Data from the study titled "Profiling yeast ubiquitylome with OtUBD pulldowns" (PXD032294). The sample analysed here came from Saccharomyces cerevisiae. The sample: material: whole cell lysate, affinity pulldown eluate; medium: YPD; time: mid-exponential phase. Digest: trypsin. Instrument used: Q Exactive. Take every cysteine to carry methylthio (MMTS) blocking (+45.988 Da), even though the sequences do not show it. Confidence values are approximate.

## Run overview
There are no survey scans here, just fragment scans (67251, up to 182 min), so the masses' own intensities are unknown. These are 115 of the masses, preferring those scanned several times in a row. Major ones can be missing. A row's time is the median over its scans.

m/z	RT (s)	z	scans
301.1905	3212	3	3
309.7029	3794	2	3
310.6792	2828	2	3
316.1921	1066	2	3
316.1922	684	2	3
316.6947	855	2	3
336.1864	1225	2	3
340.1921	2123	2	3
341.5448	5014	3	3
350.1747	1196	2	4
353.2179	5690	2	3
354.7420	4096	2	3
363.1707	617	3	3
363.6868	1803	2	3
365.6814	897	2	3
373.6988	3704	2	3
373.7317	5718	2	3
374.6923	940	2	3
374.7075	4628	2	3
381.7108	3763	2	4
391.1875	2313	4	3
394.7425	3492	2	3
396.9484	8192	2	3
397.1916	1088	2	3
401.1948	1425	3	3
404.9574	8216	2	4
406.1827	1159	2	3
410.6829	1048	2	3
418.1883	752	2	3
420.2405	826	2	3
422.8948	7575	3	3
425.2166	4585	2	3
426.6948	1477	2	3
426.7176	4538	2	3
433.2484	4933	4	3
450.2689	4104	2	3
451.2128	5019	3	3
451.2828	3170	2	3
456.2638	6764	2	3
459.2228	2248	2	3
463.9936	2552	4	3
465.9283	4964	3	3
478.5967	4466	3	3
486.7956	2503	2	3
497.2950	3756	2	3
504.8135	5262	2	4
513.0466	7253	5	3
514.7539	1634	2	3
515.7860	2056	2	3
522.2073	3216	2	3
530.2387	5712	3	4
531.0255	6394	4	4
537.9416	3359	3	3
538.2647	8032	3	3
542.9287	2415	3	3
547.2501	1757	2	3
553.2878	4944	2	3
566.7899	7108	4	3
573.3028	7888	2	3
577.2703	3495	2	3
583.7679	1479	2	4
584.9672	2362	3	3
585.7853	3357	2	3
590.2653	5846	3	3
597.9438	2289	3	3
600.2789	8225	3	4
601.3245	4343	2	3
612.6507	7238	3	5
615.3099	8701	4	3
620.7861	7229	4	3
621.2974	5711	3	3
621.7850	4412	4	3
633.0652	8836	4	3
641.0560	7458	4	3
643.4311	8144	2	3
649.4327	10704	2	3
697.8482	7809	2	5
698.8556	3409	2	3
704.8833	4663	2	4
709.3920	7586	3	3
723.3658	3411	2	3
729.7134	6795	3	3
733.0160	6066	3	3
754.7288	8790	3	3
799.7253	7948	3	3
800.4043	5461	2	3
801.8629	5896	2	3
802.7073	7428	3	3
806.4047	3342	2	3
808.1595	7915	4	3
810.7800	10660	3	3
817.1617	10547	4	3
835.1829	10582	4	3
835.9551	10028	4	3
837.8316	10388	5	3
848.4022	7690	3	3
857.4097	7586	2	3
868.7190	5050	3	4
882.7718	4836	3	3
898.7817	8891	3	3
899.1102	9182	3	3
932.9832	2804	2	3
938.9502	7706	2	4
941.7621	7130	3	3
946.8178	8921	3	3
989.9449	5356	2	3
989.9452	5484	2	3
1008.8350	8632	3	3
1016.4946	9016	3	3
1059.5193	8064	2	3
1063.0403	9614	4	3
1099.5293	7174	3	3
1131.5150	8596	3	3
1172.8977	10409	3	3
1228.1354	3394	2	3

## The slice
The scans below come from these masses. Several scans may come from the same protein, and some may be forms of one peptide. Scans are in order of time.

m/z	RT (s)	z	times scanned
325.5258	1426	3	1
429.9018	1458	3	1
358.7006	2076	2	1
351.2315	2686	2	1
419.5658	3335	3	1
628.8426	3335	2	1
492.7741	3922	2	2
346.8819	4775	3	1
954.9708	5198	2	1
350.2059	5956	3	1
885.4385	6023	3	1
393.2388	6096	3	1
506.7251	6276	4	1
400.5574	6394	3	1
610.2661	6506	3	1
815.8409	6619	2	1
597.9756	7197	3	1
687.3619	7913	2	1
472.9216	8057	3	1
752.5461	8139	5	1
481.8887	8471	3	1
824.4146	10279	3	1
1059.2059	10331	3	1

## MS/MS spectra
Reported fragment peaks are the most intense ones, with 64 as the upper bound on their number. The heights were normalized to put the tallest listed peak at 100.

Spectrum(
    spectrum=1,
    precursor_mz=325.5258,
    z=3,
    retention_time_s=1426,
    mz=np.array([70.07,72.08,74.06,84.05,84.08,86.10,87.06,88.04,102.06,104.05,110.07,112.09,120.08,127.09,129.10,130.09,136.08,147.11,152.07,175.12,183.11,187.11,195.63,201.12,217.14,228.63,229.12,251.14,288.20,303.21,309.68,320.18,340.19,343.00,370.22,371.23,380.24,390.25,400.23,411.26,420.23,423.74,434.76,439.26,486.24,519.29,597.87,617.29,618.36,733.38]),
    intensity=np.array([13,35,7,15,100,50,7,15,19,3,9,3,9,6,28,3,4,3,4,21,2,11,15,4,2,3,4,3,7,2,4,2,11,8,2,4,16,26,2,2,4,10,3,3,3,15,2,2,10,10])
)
Marked peaks: 175.12 = y1 | 303.21 = y2 | 390.25 = y3 | 195.63 = y3 2+ | 519.29 = y4 | 618.36 = y5 | 309.68 = y5 2+ | 733.38 = y6 | 423.74 = y7 2+ | 251.14 = y4-H2O 2+ | 340.19 = b3-NH3 | 439.26 = b4-NH3 | 72.08 = Imm-V | 84.05 = Imm-E-H2O | 84.08 = Imm-K-NH3 | 86.10 = Imm-L/I | 88.04 = Imm-D | 102.06 = Imm-E | 112.09 = Imm-R-NH3
Candidate peptides:
* KLDVESKR, 0.99

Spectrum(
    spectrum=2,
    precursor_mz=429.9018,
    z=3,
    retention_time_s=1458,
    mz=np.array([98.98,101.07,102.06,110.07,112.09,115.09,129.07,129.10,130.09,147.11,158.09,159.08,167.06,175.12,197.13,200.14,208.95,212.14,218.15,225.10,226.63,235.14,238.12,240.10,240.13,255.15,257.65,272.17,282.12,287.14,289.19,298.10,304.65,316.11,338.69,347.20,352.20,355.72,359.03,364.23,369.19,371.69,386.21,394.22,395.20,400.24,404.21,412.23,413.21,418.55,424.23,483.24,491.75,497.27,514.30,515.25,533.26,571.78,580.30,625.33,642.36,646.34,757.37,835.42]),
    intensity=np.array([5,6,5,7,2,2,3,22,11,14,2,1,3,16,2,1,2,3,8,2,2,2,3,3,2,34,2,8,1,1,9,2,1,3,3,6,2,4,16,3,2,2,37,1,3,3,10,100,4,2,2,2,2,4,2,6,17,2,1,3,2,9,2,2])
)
Marked peaks: 147.11 = y1 | 218.15 = y2 | 289.19 = y3 | 404.21 = y4 | 533.26 = y5 | 646.34 = y6 | 580.30 = y10 2+ | 129.10 = b2 2+ | 514.30 = b4 | 257.65 = b4 2+ | 642.36 = b5 | 130.09 = y1-NH3 | 200.14 = y2-H2O | 515.25 = y5-H2O | 757.37 = y7-NH3 | 571.78 = y10-NH3 2+ | 497.27 = b4-NH3 | 625.33 = b5-NH3 | 491.75 = b8-NH3 2+ | 424.23 = p-NH3 3+ | 298.10 = internal-EDA-H2O | 316.11 = internal-EDA | 101.07 = Imm-Q | 102.06 = Imm-E
Candidate peptides:
* KKEQQLEDAAK, 0.99

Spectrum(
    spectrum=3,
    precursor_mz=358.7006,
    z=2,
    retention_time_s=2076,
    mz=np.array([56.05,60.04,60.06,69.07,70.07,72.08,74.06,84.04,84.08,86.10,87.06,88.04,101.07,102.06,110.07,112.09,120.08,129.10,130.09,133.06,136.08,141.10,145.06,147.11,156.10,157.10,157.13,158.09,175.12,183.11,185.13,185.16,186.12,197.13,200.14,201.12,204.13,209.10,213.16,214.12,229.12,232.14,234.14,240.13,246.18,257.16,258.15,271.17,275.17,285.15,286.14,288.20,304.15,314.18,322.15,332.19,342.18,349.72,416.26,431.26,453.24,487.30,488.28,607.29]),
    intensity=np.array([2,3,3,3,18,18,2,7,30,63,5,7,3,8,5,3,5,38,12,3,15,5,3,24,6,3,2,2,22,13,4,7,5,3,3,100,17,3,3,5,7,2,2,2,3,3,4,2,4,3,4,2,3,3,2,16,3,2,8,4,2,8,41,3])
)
Marked peaks: 147.11 = y1 | 204.13 = y2 | 275.17 = y3 | 332.19 = y4 | 431.26 = y5 | 488.28 = y6 | 229.12 = b2 | 286.14 = b3 | 129.10 = y1-H2O | 130.09 = y1-NH3 | 186.12 = y2-H2O | 257.16 = y3-H2O | 314.18 = y4-H2O | 88.04 = a1 | 201.12 = a2 | 157.10 = internal-GV | 214.12 = internal-GVG | 285.15 = internal-GVGA | 72.08 = Imm-V | 84.08 = Imm-K-NH3 | 86.10 = Imm-L/I
Candidate peptides:
* DIGVGAGK, 0.99

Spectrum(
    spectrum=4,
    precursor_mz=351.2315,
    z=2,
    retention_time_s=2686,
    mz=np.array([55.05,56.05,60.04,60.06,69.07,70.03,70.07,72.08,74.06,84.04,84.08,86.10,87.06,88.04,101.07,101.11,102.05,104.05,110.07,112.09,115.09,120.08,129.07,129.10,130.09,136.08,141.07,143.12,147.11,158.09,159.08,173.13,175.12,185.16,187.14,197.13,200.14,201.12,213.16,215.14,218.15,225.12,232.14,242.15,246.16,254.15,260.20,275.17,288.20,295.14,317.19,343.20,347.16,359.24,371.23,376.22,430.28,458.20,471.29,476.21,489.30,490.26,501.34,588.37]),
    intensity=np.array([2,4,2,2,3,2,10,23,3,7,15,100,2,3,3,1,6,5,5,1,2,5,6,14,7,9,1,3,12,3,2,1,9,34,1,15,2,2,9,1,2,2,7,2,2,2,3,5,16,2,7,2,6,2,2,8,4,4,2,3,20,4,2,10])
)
Marked peaks: 147.11 = y1 | 218.15 = y2 | 275.17 = y3 | 376.22 = y4 | 489.30 = y5 | 588.37 = y6 | 213.16 = b2 | 129.10 = y1-H2O | 130.09 = y1-NH3 | 200.14 = y2-H2O | 201.12 = y2-NH3 | 471.29 = y5-H2O | 185.16 = a2 | 101.07 = internal-GA-CO | 129.07 = internal-GA | 141.07 = internal-TG-H2O | 159.08 = internal-TG | 187.14 = internal-LT-CO | 197.13 = internal-LT-H2O | 215.14 = internal-LT | 343.20 = internal-LTGA | 371.23 = internal-VLTG | 72.08 = Imm-V | 74.06 = Imm-T | 84.08 = Imm-K-NH3 | 86.10 = Imm-L/I | 101.11 = Imm-K
Candidate peptides:
* IVLTGAK, 0.98

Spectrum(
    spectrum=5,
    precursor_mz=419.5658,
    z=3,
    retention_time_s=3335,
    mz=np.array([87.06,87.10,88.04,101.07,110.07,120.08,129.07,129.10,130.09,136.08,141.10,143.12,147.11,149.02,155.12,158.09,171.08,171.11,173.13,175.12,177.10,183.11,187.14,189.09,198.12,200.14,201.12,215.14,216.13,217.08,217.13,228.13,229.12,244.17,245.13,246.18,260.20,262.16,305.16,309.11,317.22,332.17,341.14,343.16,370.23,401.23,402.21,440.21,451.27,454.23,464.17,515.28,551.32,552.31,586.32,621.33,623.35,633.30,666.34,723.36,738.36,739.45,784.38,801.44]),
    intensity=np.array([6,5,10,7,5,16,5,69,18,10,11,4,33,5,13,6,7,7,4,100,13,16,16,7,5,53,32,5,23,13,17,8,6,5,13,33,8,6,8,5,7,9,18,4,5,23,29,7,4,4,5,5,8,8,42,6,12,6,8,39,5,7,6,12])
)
Marked peaks: 147.11 = y1 | 246.18 = y2 | 586.32 = y6 | 801.44 = y8 | 401.23 = y8 2+ | 515.28 = y10 2+ | 228.13 = b2 | 343.16 = b3 | 129.10 = y1-H2O | 130.09 = y1-NH3 | 87.06 = a1 | 200.14 = a2 | 341.14 = internal-PGAD | 440.21 = internal-PGADV | 88.04 = Imm-D
Candidate peptides:
* NIDISKPGADVK, 0.99

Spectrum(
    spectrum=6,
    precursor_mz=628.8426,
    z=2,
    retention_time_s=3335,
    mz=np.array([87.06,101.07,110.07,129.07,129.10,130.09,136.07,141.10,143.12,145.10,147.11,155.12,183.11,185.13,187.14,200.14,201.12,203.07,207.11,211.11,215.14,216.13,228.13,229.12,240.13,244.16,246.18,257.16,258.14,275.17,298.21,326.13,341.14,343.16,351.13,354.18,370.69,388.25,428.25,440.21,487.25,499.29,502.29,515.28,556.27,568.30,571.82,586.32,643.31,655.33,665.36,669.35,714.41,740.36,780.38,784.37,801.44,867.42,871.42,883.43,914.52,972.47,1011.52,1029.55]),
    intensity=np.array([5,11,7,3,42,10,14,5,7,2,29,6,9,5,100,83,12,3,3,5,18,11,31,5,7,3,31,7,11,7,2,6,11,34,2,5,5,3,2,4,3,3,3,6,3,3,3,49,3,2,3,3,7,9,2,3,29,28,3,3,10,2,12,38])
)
Same neutral mass as scan 5, at another charge and at about the same time. The peaks in common include scan 5's b2, b3, y1, y2, y6, y8 and y10 2+.
Marked peaks: 147.11 = y1 | 246.18 = y2 | 586.32 = y6 | 714.41 = y7 | 801.44 = y8 | 914.52 = y9 | 1029.55 = y10 | 515.28 = y10 2+ | 571.82 = y11 2+ | 228.13 = b2 | 343.16 = b3 | 129.10 = y1-H2O | 130.09 = y1-NH3 | 568.30 = y6-H2O | 211.11 = b2-NH3 | 326.13 = b3-NH3 | 87.06 = a1 | 200.14 = a2 | 101.07 = internal-GA-CO | 129.07 = internal-GA | 183.11 = internal-IS-H2O | 201.12 = internal-IS | 216.13 = internal-SK | 229.12 = internal-ID | 341.14 = internal-PGAD
Candidate peptides:
* NIDISKPGADVK, 0.90

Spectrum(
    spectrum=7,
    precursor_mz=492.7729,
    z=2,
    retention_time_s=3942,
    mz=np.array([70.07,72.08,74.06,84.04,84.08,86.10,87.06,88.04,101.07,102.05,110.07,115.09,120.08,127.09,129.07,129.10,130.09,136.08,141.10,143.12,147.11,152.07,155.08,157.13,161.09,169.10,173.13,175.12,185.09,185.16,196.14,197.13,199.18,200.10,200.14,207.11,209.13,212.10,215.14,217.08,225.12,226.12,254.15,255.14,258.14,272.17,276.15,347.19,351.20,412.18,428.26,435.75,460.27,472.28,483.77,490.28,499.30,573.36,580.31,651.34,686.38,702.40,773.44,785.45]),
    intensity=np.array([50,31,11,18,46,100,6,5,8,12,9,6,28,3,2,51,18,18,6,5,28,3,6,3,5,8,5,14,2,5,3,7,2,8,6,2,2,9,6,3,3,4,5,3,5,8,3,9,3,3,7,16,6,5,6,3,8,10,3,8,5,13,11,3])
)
Marked peaks: 147.11 = y1 | 276.15 = y2 | 347.19 = y3 | 460.27 = y4 | 573.36 = y5 | 702.40 = y6 | 773.44 = y7 | 435.75 = y8 2+ | 212.10 = b3 | 412.18 = b5 | 129.10 = y1-H2O | 130.09 = y1-NH3 | 258.14 = y2-H2O | 87.06 = a2 | 483.77 = p-H2O 2+ | 127.09 = internal-GP-CO | 141.10 = internal-PA-CO | 155.08 = internal-GP | 169.10 = internal-PA | 226.12 = internal-GPA | 70.07 = Imm-P | 84.04 = Imm-E-H2O | 84.08 = Imm-K-NH3 | 86.10 = Imm-L/I | 102.05 = Imm-E
Candidate peptides:
* GGPAEIIAEK, 0.99

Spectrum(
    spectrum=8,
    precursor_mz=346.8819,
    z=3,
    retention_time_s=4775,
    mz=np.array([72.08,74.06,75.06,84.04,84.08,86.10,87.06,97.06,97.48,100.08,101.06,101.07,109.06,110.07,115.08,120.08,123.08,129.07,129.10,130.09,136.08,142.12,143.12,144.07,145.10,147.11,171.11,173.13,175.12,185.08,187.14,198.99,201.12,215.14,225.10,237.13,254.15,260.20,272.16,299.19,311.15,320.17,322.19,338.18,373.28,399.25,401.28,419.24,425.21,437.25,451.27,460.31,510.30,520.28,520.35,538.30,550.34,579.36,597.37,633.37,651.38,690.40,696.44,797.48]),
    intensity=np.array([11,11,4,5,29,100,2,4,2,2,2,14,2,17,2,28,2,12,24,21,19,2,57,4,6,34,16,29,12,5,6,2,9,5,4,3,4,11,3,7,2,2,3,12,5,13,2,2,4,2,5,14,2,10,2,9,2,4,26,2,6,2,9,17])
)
Marked peaks: 147.11 = y1 | 74.06 = y1 2+ | 260.20 = y2 | 373.28 = y3 | 187.14 = y3 2+ | 460.31 = y4 | 597.37 = y5 | 299.19 = y5 2+ | 696.44 = y6 | 797.48 = y7 | 399.25 = y7 2+ | 129.07 = b2 | 129.10 = y1-H2O | 130.09 = y1-NH3 | 579.36 = y5-H2O | 101.07 = a2 | 143.12 = internal-GI-CO | 171.11 = internal-GI | 173.13 = internal-TV-CO | 201.12 = internal-TV | 215.14 = internal-IT | 225.10 = internal-HS | 237.13 = internal-VH | 254.15 = internal-GIT-H2O | 272.16 = internal-GIT | 320.17 = internal-TVH-H2O | 338.18 = internal-TVH | 425.21 = internal-TVHS | 437.25 = internal-VHSL | 451.27 = internal-ITVH | 72.08 = Imm-V | 84.08 = Imm-K-NH3 | 86.10 = Imm-L/I | 110.07 = Imm-H
Candidate peptides:
* AGITVHSLIK, 0.99

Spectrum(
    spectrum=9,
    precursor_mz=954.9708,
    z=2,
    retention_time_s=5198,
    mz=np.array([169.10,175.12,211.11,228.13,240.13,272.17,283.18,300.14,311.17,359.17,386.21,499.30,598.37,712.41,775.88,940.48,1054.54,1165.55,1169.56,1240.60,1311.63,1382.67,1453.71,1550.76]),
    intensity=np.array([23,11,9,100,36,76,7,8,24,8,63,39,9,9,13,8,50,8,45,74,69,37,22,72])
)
Marked peaks: 175.12 = y1 | 272.17 = y2 | 386.21 = y3 | 499.30 = y4 | 598.37 = y5 | 712.41 = y6 | 940.48 = y8 | 1054.54 = y9 | 1169.56 = y10 | 1240.60 = y11 | 1311.63 = y12 | 1382.67 = y13 | 1453.71 = y14 | 1550.76 = y15 | 775.88 = y15 2+ | 228.13 = b2 | 359.17 = b3 | 211.11 = b2-NH3 | 169.10 = internal-PA | 240.13 = internal-PAA | 300.14 = internal-MPA | 311.17 = internal-PAAA
Candidate peptides:
* LNMPAAAADNNNNVINPR, 0.99

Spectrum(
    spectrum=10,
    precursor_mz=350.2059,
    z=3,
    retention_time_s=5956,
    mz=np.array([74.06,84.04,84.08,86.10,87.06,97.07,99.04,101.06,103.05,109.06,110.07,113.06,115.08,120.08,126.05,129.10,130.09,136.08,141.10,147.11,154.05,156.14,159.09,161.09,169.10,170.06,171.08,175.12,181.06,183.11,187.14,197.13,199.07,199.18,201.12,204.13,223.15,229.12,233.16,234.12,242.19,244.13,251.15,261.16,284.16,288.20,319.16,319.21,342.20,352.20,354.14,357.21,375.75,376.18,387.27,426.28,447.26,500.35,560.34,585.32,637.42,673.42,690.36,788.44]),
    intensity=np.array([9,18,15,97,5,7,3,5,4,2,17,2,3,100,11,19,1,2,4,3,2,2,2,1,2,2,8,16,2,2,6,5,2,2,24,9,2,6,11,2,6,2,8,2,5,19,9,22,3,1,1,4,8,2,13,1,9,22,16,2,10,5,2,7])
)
Marked peaks: 147.11 = y1 | 74.06 = y1 2+ | 204.13 = y2 | 319.16 = y3 | 447.26 = y4 | 560.34 = y5 | 673.42 = y6 | 788.44 = y7 | 261.16 = b2 | 376.18 = b3 | 129.10 = y1-H2O | 130.09 = y1-NH3 | 357.21 = b6-NH3 2+ | 233.16 = a2 | 201.12 = internal-LD-CO | 229.12 = internal-LD | 242.19 = internal-LK | 244.13 = internal-KD | 342.20 = internal-LDI | 84.08 = Imm-K-NH3 | 86.10 = Imm-L/I | 120.08 = Imm-F
Candidate peptides:
* FLDILKDGK, 0.99

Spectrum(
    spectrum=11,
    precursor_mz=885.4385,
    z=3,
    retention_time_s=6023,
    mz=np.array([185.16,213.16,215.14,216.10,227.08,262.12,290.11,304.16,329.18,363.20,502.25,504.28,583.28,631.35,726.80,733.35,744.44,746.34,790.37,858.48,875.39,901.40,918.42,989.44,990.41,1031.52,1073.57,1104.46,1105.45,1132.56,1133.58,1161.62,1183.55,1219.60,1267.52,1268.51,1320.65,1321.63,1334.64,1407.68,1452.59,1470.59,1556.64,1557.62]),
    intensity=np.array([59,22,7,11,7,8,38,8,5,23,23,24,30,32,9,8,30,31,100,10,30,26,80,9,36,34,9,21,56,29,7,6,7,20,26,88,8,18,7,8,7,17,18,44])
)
Marked peaks: 304.16 = y2 | 504.28 = y4 | 733.35 = y6 | 790.37 = y7 | 918.42 = y8 | 1031.52 = y9 | 1132.56 = y10 | 1219.60 = y11 | 1320.65 = y12 | 1407.68 = y13 | 631.35 = b5 | 744.44 = b6 | 858.48 = b7 | 1073.57 = b9 | 1334.64 = b12 | 901.40 = y8-NH3
Candidate peptides:
* LRDFVINTNSSSTSTLQGNDSLER, 0.99

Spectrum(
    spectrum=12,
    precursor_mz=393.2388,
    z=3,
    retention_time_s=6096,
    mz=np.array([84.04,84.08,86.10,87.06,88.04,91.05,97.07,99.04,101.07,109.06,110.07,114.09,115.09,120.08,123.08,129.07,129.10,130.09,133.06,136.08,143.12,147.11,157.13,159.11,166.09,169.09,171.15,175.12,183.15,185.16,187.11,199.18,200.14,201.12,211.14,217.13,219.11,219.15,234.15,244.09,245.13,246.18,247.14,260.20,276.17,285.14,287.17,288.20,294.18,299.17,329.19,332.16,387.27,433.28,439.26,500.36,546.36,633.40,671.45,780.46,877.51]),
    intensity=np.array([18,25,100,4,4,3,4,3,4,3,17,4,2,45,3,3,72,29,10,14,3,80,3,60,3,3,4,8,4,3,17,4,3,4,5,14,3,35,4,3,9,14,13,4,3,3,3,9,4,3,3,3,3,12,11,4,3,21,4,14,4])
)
Marked peaks: 147.11 = y1 | 433.28 = y4 | 546.36 = y5 | 633.40 = y6 | 780.46 = y7 | 877.51 = y8 | 439.26 = y8 2+ | 187.11 = b2 | 129.10 = y1-H2O | 130.09 = y1-NH3 | 159.11 = a2 | 183.15 = internal-LP-CO | 201.12 = internal-SI | 211.14 = internal-LP | 217.13 = internal-PF-CO | 245.13 = internal-PF | 287.17 = internal-TGK | 332.16 = internal-PFS | 84.08 = Imm-K-NH3 | 86.10 = Imm-L/I | 120.08 = Imm-F
Candidate peptides:
* SVLPFSITGKK picked at isotope +1, 0.99

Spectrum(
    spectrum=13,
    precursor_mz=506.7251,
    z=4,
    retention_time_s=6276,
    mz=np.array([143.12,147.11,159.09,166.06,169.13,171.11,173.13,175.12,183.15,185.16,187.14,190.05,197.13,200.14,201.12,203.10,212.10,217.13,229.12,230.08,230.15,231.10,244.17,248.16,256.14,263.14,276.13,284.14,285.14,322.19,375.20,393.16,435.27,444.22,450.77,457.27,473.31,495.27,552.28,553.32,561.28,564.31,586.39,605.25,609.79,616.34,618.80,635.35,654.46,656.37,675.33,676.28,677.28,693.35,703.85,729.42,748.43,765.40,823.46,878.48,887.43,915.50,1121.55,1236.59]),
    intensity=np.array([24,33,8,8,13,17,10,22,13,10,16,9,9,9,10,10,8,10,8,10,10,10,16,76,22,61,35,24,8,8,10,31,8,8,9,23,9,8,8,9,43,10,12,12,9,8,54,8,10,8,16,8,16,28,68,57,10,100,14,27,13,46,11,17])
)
Marked peaks: 147.11 = y1 | 393.16 = y3 | 677.28 = y5 | 887.43 = y7 | 444.22 = y7 2+ | 605.25 = b5 | 676.28 = b6
Candidate peptides:
* ICRGEATEDNPLFHPCK picked at isotope +2, 0.75

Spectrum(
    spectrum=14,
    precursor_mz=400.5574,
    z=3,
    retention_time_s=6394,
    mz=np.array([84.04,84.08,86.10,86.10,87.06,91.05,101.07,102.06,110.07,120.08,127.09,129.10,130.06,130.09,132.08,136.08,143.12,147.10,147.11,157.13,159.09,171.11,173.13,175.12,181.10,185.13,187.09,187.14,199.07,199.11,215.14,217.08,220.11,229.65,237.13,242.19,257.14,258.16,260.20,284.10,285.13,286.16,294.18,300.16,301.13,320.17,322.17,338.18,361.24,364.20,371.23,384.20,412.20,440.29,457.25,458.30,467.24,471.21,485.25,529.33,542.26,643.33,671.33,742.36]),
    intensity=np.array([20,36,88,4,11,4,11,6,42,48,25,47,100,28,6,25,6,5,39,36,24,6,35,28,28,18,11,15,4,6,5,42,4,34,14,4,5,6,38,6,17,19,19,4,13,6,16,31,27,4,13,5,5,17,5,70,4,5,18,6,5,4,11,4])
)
Marked peaks: 147.11 = y1 | 260.20 = y2 | 361.24 = y3 | 458.30 = y4 | 229.65 = y4 2+ | 529.33 = y5 | 338.18 = b3 | 485.25 = b4 | 671.33 = b5 | 742.36 = b6 | 129.10 = y1-H2O | 130.09 = y1-NH3 | 242.19 = y2-H2O | 440.29 = y4-H2O | 320.17 = b3-H2O | 467.24 = b4-H2O | 173.13 = a2 | 457.25 = a4 | 643.33 = a5 | 171.11 = internal-PT-CO | 181.10 = internal-PT-H2O | 187.14 = internal-TL-CO | 199.11 = internal-PT | 215.14 = internal-TL | 237.13 = internal-VH | 257.14 = internal-HF-CO | 285.13 = internal-HF | 384.20 = internal-VHF | 471.21 = internal-HFW | 84.08 = Imm-K-NH3 | 86.10 = Imm-L/I | 110.07 = Imm-H | 120.08 = Imm-F | 159.09 = Imm-W
Candidate peptides:
* TVHFWAPTLK, 0.99

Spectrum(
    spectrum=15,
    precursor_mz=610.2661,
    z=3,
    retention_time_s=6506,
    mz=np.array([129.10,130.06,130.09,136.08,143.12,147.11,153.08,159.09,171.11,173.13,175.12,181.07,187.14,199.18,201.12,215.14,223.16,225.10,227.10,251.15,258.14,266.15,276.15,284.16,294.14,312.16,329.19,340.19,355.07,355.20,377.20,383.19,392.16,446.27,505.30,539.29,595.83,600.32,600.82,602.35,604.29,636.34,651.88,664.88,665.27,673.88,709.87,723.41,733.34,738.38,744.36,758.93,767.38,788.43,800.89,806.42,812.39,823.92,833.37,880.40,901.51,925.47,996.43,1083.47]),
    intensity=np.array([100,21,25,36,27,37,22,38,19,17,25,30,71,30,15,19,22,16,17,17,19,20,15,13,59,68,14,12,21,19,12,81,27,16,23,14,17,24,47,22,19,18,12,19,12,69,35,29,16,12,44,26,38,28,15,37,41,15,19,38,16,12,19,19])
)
Marked peaks: 147.11 = y1 | 276.15 = y2 | 604.29 = y5 | 733.34 = y6 | 880.40 = y7 | 129.10 = y1-H2O | 130.09 = y1-NH3 | 258.14 = y2-H2O | 340.19 = b3-NH3 | 159.09 = Imm-W
Candidate peptides:
* LKDCQWEFENDVEK, 0.90

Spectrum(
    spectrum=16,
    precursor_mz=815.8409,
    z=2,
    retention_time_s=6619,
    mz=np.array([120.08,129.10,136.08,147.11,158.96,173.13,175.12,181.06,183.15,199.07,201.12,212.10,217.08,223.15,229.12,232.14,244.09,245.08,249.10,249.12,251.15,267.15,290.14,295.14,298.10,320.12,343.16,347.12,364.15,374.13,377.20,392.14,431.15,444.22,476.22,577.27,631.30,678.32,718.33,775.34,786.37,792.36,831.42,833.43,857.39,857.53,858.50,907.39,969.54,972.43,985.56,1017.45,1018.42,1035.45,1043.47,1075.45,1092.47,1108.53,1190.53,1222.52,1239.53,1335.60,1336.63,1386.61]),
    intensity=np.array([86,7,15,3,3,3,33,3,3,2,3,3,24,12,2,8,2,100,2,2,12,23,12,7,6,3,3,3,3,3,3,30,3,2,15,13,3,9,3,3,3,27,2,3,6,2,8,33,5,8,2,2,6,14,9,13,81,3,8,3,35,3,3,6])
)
Marked peaks: 175.12 = y1 | 290.14 = y2 | 476.22 = y3 | 577.27 = y4 | 678.32 = y5 | 792.36 = y6 | 907.39 = y7 | 1035.45 = y8 | 1092.47 = y9 | 1239.53 = y10 | 1386.61 = y11 | 245.08 = b2 | 392.14 = b3 | 775.34 = y6-NH3 | 1018.42 = y8-NH3 | 1075.45 = y9-NH3 | 374.13 = b3-H2O | 217.08 = a2 | 364.15 = a3 | 244.09 = internal-QD | 267.15 = internal-FF-CO | 295.14 = internal-FF | 120.08 = Imm-F
Candidate peptides:
* DEFFGQDNTTWDR, 0.99

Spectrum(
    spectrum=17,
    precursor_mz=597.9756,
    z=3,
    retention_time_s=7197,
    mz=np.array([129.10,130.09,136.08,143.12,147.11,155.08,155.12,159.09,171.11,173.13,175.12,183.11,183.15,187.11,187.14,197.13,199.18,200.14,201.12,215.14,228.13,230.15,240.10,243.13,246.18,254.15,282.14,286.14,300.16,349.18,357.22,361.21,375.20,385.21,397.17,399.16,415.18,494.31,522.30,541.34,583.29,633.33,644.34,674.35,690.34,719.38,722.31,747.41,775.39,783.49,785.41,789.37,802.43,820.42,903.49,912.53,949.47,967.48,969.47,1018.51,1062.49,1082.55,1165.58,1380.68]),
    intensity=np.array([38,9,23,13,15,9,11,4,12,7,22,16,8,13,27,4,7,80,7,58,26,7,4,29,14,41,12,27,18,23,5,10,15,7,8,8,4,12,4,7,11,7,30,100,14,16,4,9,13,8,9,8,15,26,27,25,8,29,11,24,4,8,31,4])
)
Marked peaks: 175.12 = y1 | 349.18 = y3 | 674.35 = y6 | 802.43 = y7 | 903.49 = y8 | 1018.51 = y9 | 1165.58 = y10 | 583.29 = y10 2+ | 690.34 = y12 2+ | 775.39 = y14 2+ | 243.13 = b2 | 300.16 = b3 | 785.41 = y7-NH3 | 282.14 = b3-H2O | 215.14 = a2 | 286.14 = internal-GID | 385.21 = internal-GIDV | 415.18 = internal-EGID
Candidate peptides:
* LEGIDVFDTKPLDSSR, 0.99

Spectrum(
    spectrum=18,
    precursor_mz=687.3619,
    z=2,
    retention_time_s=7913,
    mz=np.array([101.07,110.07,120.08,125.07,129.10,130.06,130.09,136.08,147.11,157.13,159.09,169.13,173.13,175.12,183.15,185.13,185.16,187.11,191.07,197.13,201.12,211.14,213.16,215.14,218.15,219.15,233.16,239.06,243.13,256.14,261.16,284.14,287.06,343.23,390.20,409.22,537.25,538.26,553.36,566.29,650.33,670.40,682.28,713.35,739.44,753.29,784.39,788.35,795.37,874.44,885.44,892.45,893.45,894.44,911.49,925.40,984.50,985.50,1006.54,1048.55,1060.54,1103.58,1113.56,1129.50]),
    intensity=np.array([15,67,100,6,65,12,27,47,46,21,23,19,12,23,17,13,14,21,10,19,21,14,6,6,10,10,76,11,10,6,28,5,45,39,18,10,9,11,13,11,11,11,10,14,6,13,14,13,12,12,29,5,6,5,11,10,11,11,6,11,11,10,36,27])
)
Marked peaks: 147.11 = y1 | 218.15 = y2 | 566.29 = y5 | 713.35 = y6 | 784.39 = y7 | 885.44 = y8 | 984.50 = y9 | 1113.56 = y10 | 261.16 = b2 | 390.20 = b3 | 129.10 = y1-H2O | 130.09 = y1-NH3 | 201.12 = y2-NH3 | 233.16 = a2 | 120.08 = Imm-F | 985.50 = y9 13C
Candidate peptides:
* FIEVTAFNSFAK, 0.95

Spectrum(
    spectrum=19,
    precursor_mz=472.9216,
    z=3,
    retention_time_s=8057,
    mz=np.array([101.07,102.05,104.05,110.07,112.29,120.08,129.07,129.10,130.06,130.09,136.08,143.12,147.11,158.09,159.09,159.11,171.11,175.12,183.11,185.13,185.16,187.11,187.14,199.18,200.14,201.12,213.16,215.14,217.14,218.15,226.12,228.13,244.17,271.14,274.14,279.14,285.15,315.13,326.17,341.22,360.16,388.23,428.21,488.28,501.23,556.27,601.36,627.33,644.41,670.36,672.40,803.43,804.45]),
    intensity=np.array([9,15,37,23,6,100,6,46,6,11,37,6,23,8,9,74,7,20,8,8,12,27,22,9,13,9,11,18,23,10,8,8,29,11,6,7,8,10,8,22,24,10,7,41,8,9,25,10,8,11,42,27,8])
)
Marked peaks: 147.11 = y1 | 218.15 = y2 | 159.11 = y3 2+ | 488.28 = y5 | 601.36 = y6 | 672.40 = y7 | 803.43 = y8 | 187.11 = b2 | 501.23 = b5 | 129.10 = y1-H2O | 130.09 = y1-NH3 | 200.14 = y2-H2O | 201.12 = y2-NH3 | 271.14 = internal-GNV | 285.15 = internal-VAN | 315.13 = internal-ANE | 428.21 = internal-ANEL | 102.05 = Imm-E | 104.05 = Imm-M
Candidate peptides:
* SVANELMALGNVAK, 0.99

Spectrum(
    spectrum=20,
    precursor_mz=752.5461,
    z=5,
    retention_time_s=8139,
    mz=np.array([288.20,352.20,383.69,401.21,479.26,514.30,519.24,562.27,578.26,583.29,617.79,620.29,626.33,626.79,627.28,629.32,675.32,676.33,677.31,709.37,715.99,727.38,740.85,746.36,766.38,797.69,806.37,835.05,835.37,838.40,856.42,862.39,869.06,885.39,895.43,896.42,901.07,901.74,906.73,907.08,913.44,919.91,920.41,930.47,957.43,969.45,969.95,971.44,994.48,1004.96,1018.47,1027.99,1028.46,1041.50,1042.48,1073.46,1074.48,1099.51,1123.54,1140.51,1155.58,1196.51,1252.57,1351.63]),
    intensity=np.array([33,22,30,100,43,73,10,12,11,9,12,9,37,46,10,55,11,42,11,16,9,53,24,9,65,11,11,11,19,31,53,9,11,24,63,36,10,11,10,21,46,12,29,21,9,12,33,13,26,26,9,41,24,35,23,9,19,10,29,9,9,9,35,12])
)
Marked peaks: 401.21 = y3 | 514.30 = y4 | 629.32 = y5 | 766.38 = y6 | 383.69 = y6 2+ | 895.43 = y7 | 994.48 = y8 | 1123.54 = y9 | 562.27 = y9 2+ | 1252.57 = y10 | 626.79 = y10 2+ | 1351.63 = y11 | 676.33 = y11 2+ | 740.85 = y12 2+ | 862.39 = y14 2+ | 919.91 = y15 2+ | 969.45 = y16 2+ | 1004.96 = y17 2+ | 715.99 = y18 3+ | 835.05 = y21 3+ | 906.73 = y23 3+ | 479.26 = b4 | 626.33 = b5 | 727.38 = b6 | 856.42 = b7 | 913.44 = b8 | 1041.50 = b9 | 1018.47 = b18 2+ | 617.79 = y10-H2O 2+ | 709.37 = b6-H2O | 838.40 = b7-H2O | 620.29 = b11-NH3 2+ | 1074.48 = b19-NH3 2+
Candidate peptides:
* DILHFTEGQNTLDEHAVDENEVEEVEHDIPER, 0.99

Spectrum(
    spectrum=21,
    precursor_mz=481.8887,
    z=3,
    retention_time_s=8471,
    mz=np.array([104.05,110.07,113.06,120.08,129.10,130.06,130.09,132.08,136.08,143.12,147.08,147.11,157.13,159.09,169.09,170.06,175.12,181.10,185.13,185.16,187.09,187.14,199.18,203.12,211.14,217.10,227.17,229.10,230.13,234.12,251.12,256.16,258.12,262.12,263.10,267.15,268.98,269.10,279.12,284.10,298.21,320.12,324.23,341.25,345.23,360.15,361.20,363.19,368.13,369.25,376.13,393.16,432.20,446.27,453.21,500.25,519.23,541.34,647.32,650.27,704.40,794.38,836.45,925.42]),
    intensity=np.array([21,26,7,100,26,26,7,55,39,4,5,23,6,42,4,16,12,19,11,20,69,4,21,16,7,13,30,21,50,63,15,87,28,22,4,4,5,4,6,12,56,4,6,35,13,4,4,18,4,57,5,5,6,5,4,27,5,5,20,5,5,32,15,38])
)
Marked peaks: 147.11 = y1 | 363.19 = y3 | 500.25 = y4 | 647.32 = y5 | 794.38 = y6 | 925.42 = y7 | 258.12 = b2 | 519.23 = b4 | 650.27 = b5 | 129.10 = y1-H2O | 130.09 = y1-NH3 | 230.13 = a2 | 393.16 = internal-NFM | 432.20 = internal-FFH | 104.05 = Imm-M | 110.07 = Imm-H | 120.08 = Imm-F | 159.09 = Imm-W
Candidate peptides:
* AWNFMFFHSEK, 0.99

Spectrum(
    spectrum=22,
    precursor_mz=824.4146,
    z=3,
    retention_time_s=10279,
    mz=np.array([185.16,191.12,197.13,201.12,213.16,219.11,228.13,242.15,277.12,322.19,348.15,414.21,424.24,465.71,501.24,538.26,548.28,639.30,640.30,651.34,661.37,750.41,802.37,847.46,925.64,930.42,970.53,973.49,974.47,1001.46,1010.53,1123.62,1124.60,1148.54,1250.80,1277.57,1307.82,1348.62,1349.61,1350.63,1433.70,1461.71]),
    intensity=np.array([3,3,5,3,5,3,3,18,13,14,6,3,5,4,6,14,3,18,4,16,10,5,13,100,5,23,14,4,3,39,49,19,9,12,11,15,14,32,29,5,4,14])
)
Marked peaks: 322.19 = y2 | 538.26 = y4 | 651.34 = y5 | 750.41 = y6 | 847.46 = y7 | 424.24 = y7 2+ | 1010.53 = y8 | 1123.62 = y9 | 639.30 = b5 | 802.37 = b6 | 930.42 = b7 | 465.71 = b7 2+ | 1001.46 = b8 | 501.24 = b8 2+ | 1148.54 = b9 | 1277.57 = b10 | 1348.62 = b11 | 1461.71 = b12 | 1433.70 = a12 | 185.16 = internal-VL-CO | 191.12 = internal-AF-CO | 197.13 = internal-PV | 201.12 = internal-LS | 213.16 = internal-VL | 219.11 = internal-AF | 277.12 = internal-FE | 348.15 = internal-AFE
Candidate peptides:
* (-17.03)-QREEIYQAFEAIYPVLSEFR, 0.99

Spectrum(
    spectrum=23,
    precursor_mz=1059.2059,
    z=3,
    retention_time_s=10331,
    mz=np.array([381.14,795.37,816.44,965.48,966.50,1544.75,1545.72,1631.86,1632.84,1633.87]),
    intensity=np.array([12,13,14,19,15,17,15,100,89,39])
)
Marked peaks: 381.14 = y3 | 795.37 = y7 | 965.48 = y9 | 1631.86 = y15 | 816.44 = y15 2+ | 1544.75 = b16
Candidate peptides:
* AAPESEKDTSATSGIVPTLQNIVATVTLGCR, 0.60

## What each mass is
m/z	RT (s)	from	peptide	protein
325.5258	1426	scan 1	KLDVESKR	LOA1
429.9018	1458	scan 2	KKEQQLEDAAK	CLC1
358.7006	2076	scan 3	DIGVGAGK	RPD3
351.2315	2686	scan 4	IVLTGAK	SPT15
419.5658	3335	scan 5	NIDISKPGADVK	SSM4
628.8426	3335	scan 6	NIDISKPGADVK	SSM4
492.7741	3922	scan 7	GGPAEIIAEK	SLY1
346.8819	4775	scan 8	AGITVHSLIK	SLY1
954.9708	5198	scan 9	LNMPAAAADNNNNVINPR	SSM4
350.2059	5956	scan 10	FLDILKDGK	SLY1
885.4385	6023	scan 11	LRDFVINTNSSSTSTLQGNDSLER	SLY1
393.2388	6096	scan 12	SVLPFSITGKK picked at isotope +1	LOA1
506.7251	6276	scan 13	ICRGEATEDNPLFHPCK picked at isotope +2 (uncertain)	SSM4, if the peptide is right
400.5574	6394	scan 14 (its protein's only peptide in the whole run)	TVHFWAPTLK	MPC2 (or a close relative) (rests on one peptide)
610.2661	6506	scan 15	LKDCQWEFENDVEK	LAP2
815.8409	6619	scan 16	DEFFGQDNTTWDR	CLC1
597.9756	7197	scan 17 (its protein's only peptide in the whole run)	LEGIDVFDTKPLDSSR	COX4 (rests on one peptide)
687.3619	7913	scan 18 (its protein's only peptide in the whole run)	FIEVTAFNSFAK	SGE1 (rests on one peptide)
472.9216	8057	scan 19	SVANELMALGNVAK	FLC1
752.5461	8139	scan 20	DILHFTEGQNTLDEHAVDENEVEEVEHDIPER	SSM4
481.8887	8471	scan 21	AWNFMFFHSEK	SVF1
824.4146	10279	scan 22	(-17.03)-QREEIYQAFEAIYPVLSEFR	SPT15
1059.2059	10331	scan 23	AAPESEKDTSATSGIVPTLQNIVATVTLGCR (uncertain)	SPT15, if the peptide is right

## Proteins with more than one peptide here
- Scans 1 and 12: 2 peptides of Lysophosphatidic acid:oleoyl-CoA acyltransferase 1 (LOA1, Q06508). These scans cover residues 178-188 and 278-285 of its 300 residues.
- Scans 2 and 16: 2 peptides of Clathrin light chain (CLC1, P17891). These scans cover residues 164-174 and 184-196 of its 233 residues.
- Scans 4 and 22: 2 peptides of TATA-box-binding protein (SPT15, P13393). These scans cover residues 212-238 of its 240 residues. Scan 23 may belong here too.
- Scans 5, 6, 9 and 20: 3 peptides of ERAD-associated E3 ubiquitin-protein ligase DOA10 (SSM4, P40318). These scans cover residues 78-89, 284-301 and 1046-1077 of its 1319 residues. Scan 13 may belong here too.
- Scans 7, 8, 10 and 11: 4 peptides of Protein SLY1 (SLY1, P22213). These scans cover residues 78-87, 221-230, 235-258 and 435-443 of its 666 residues.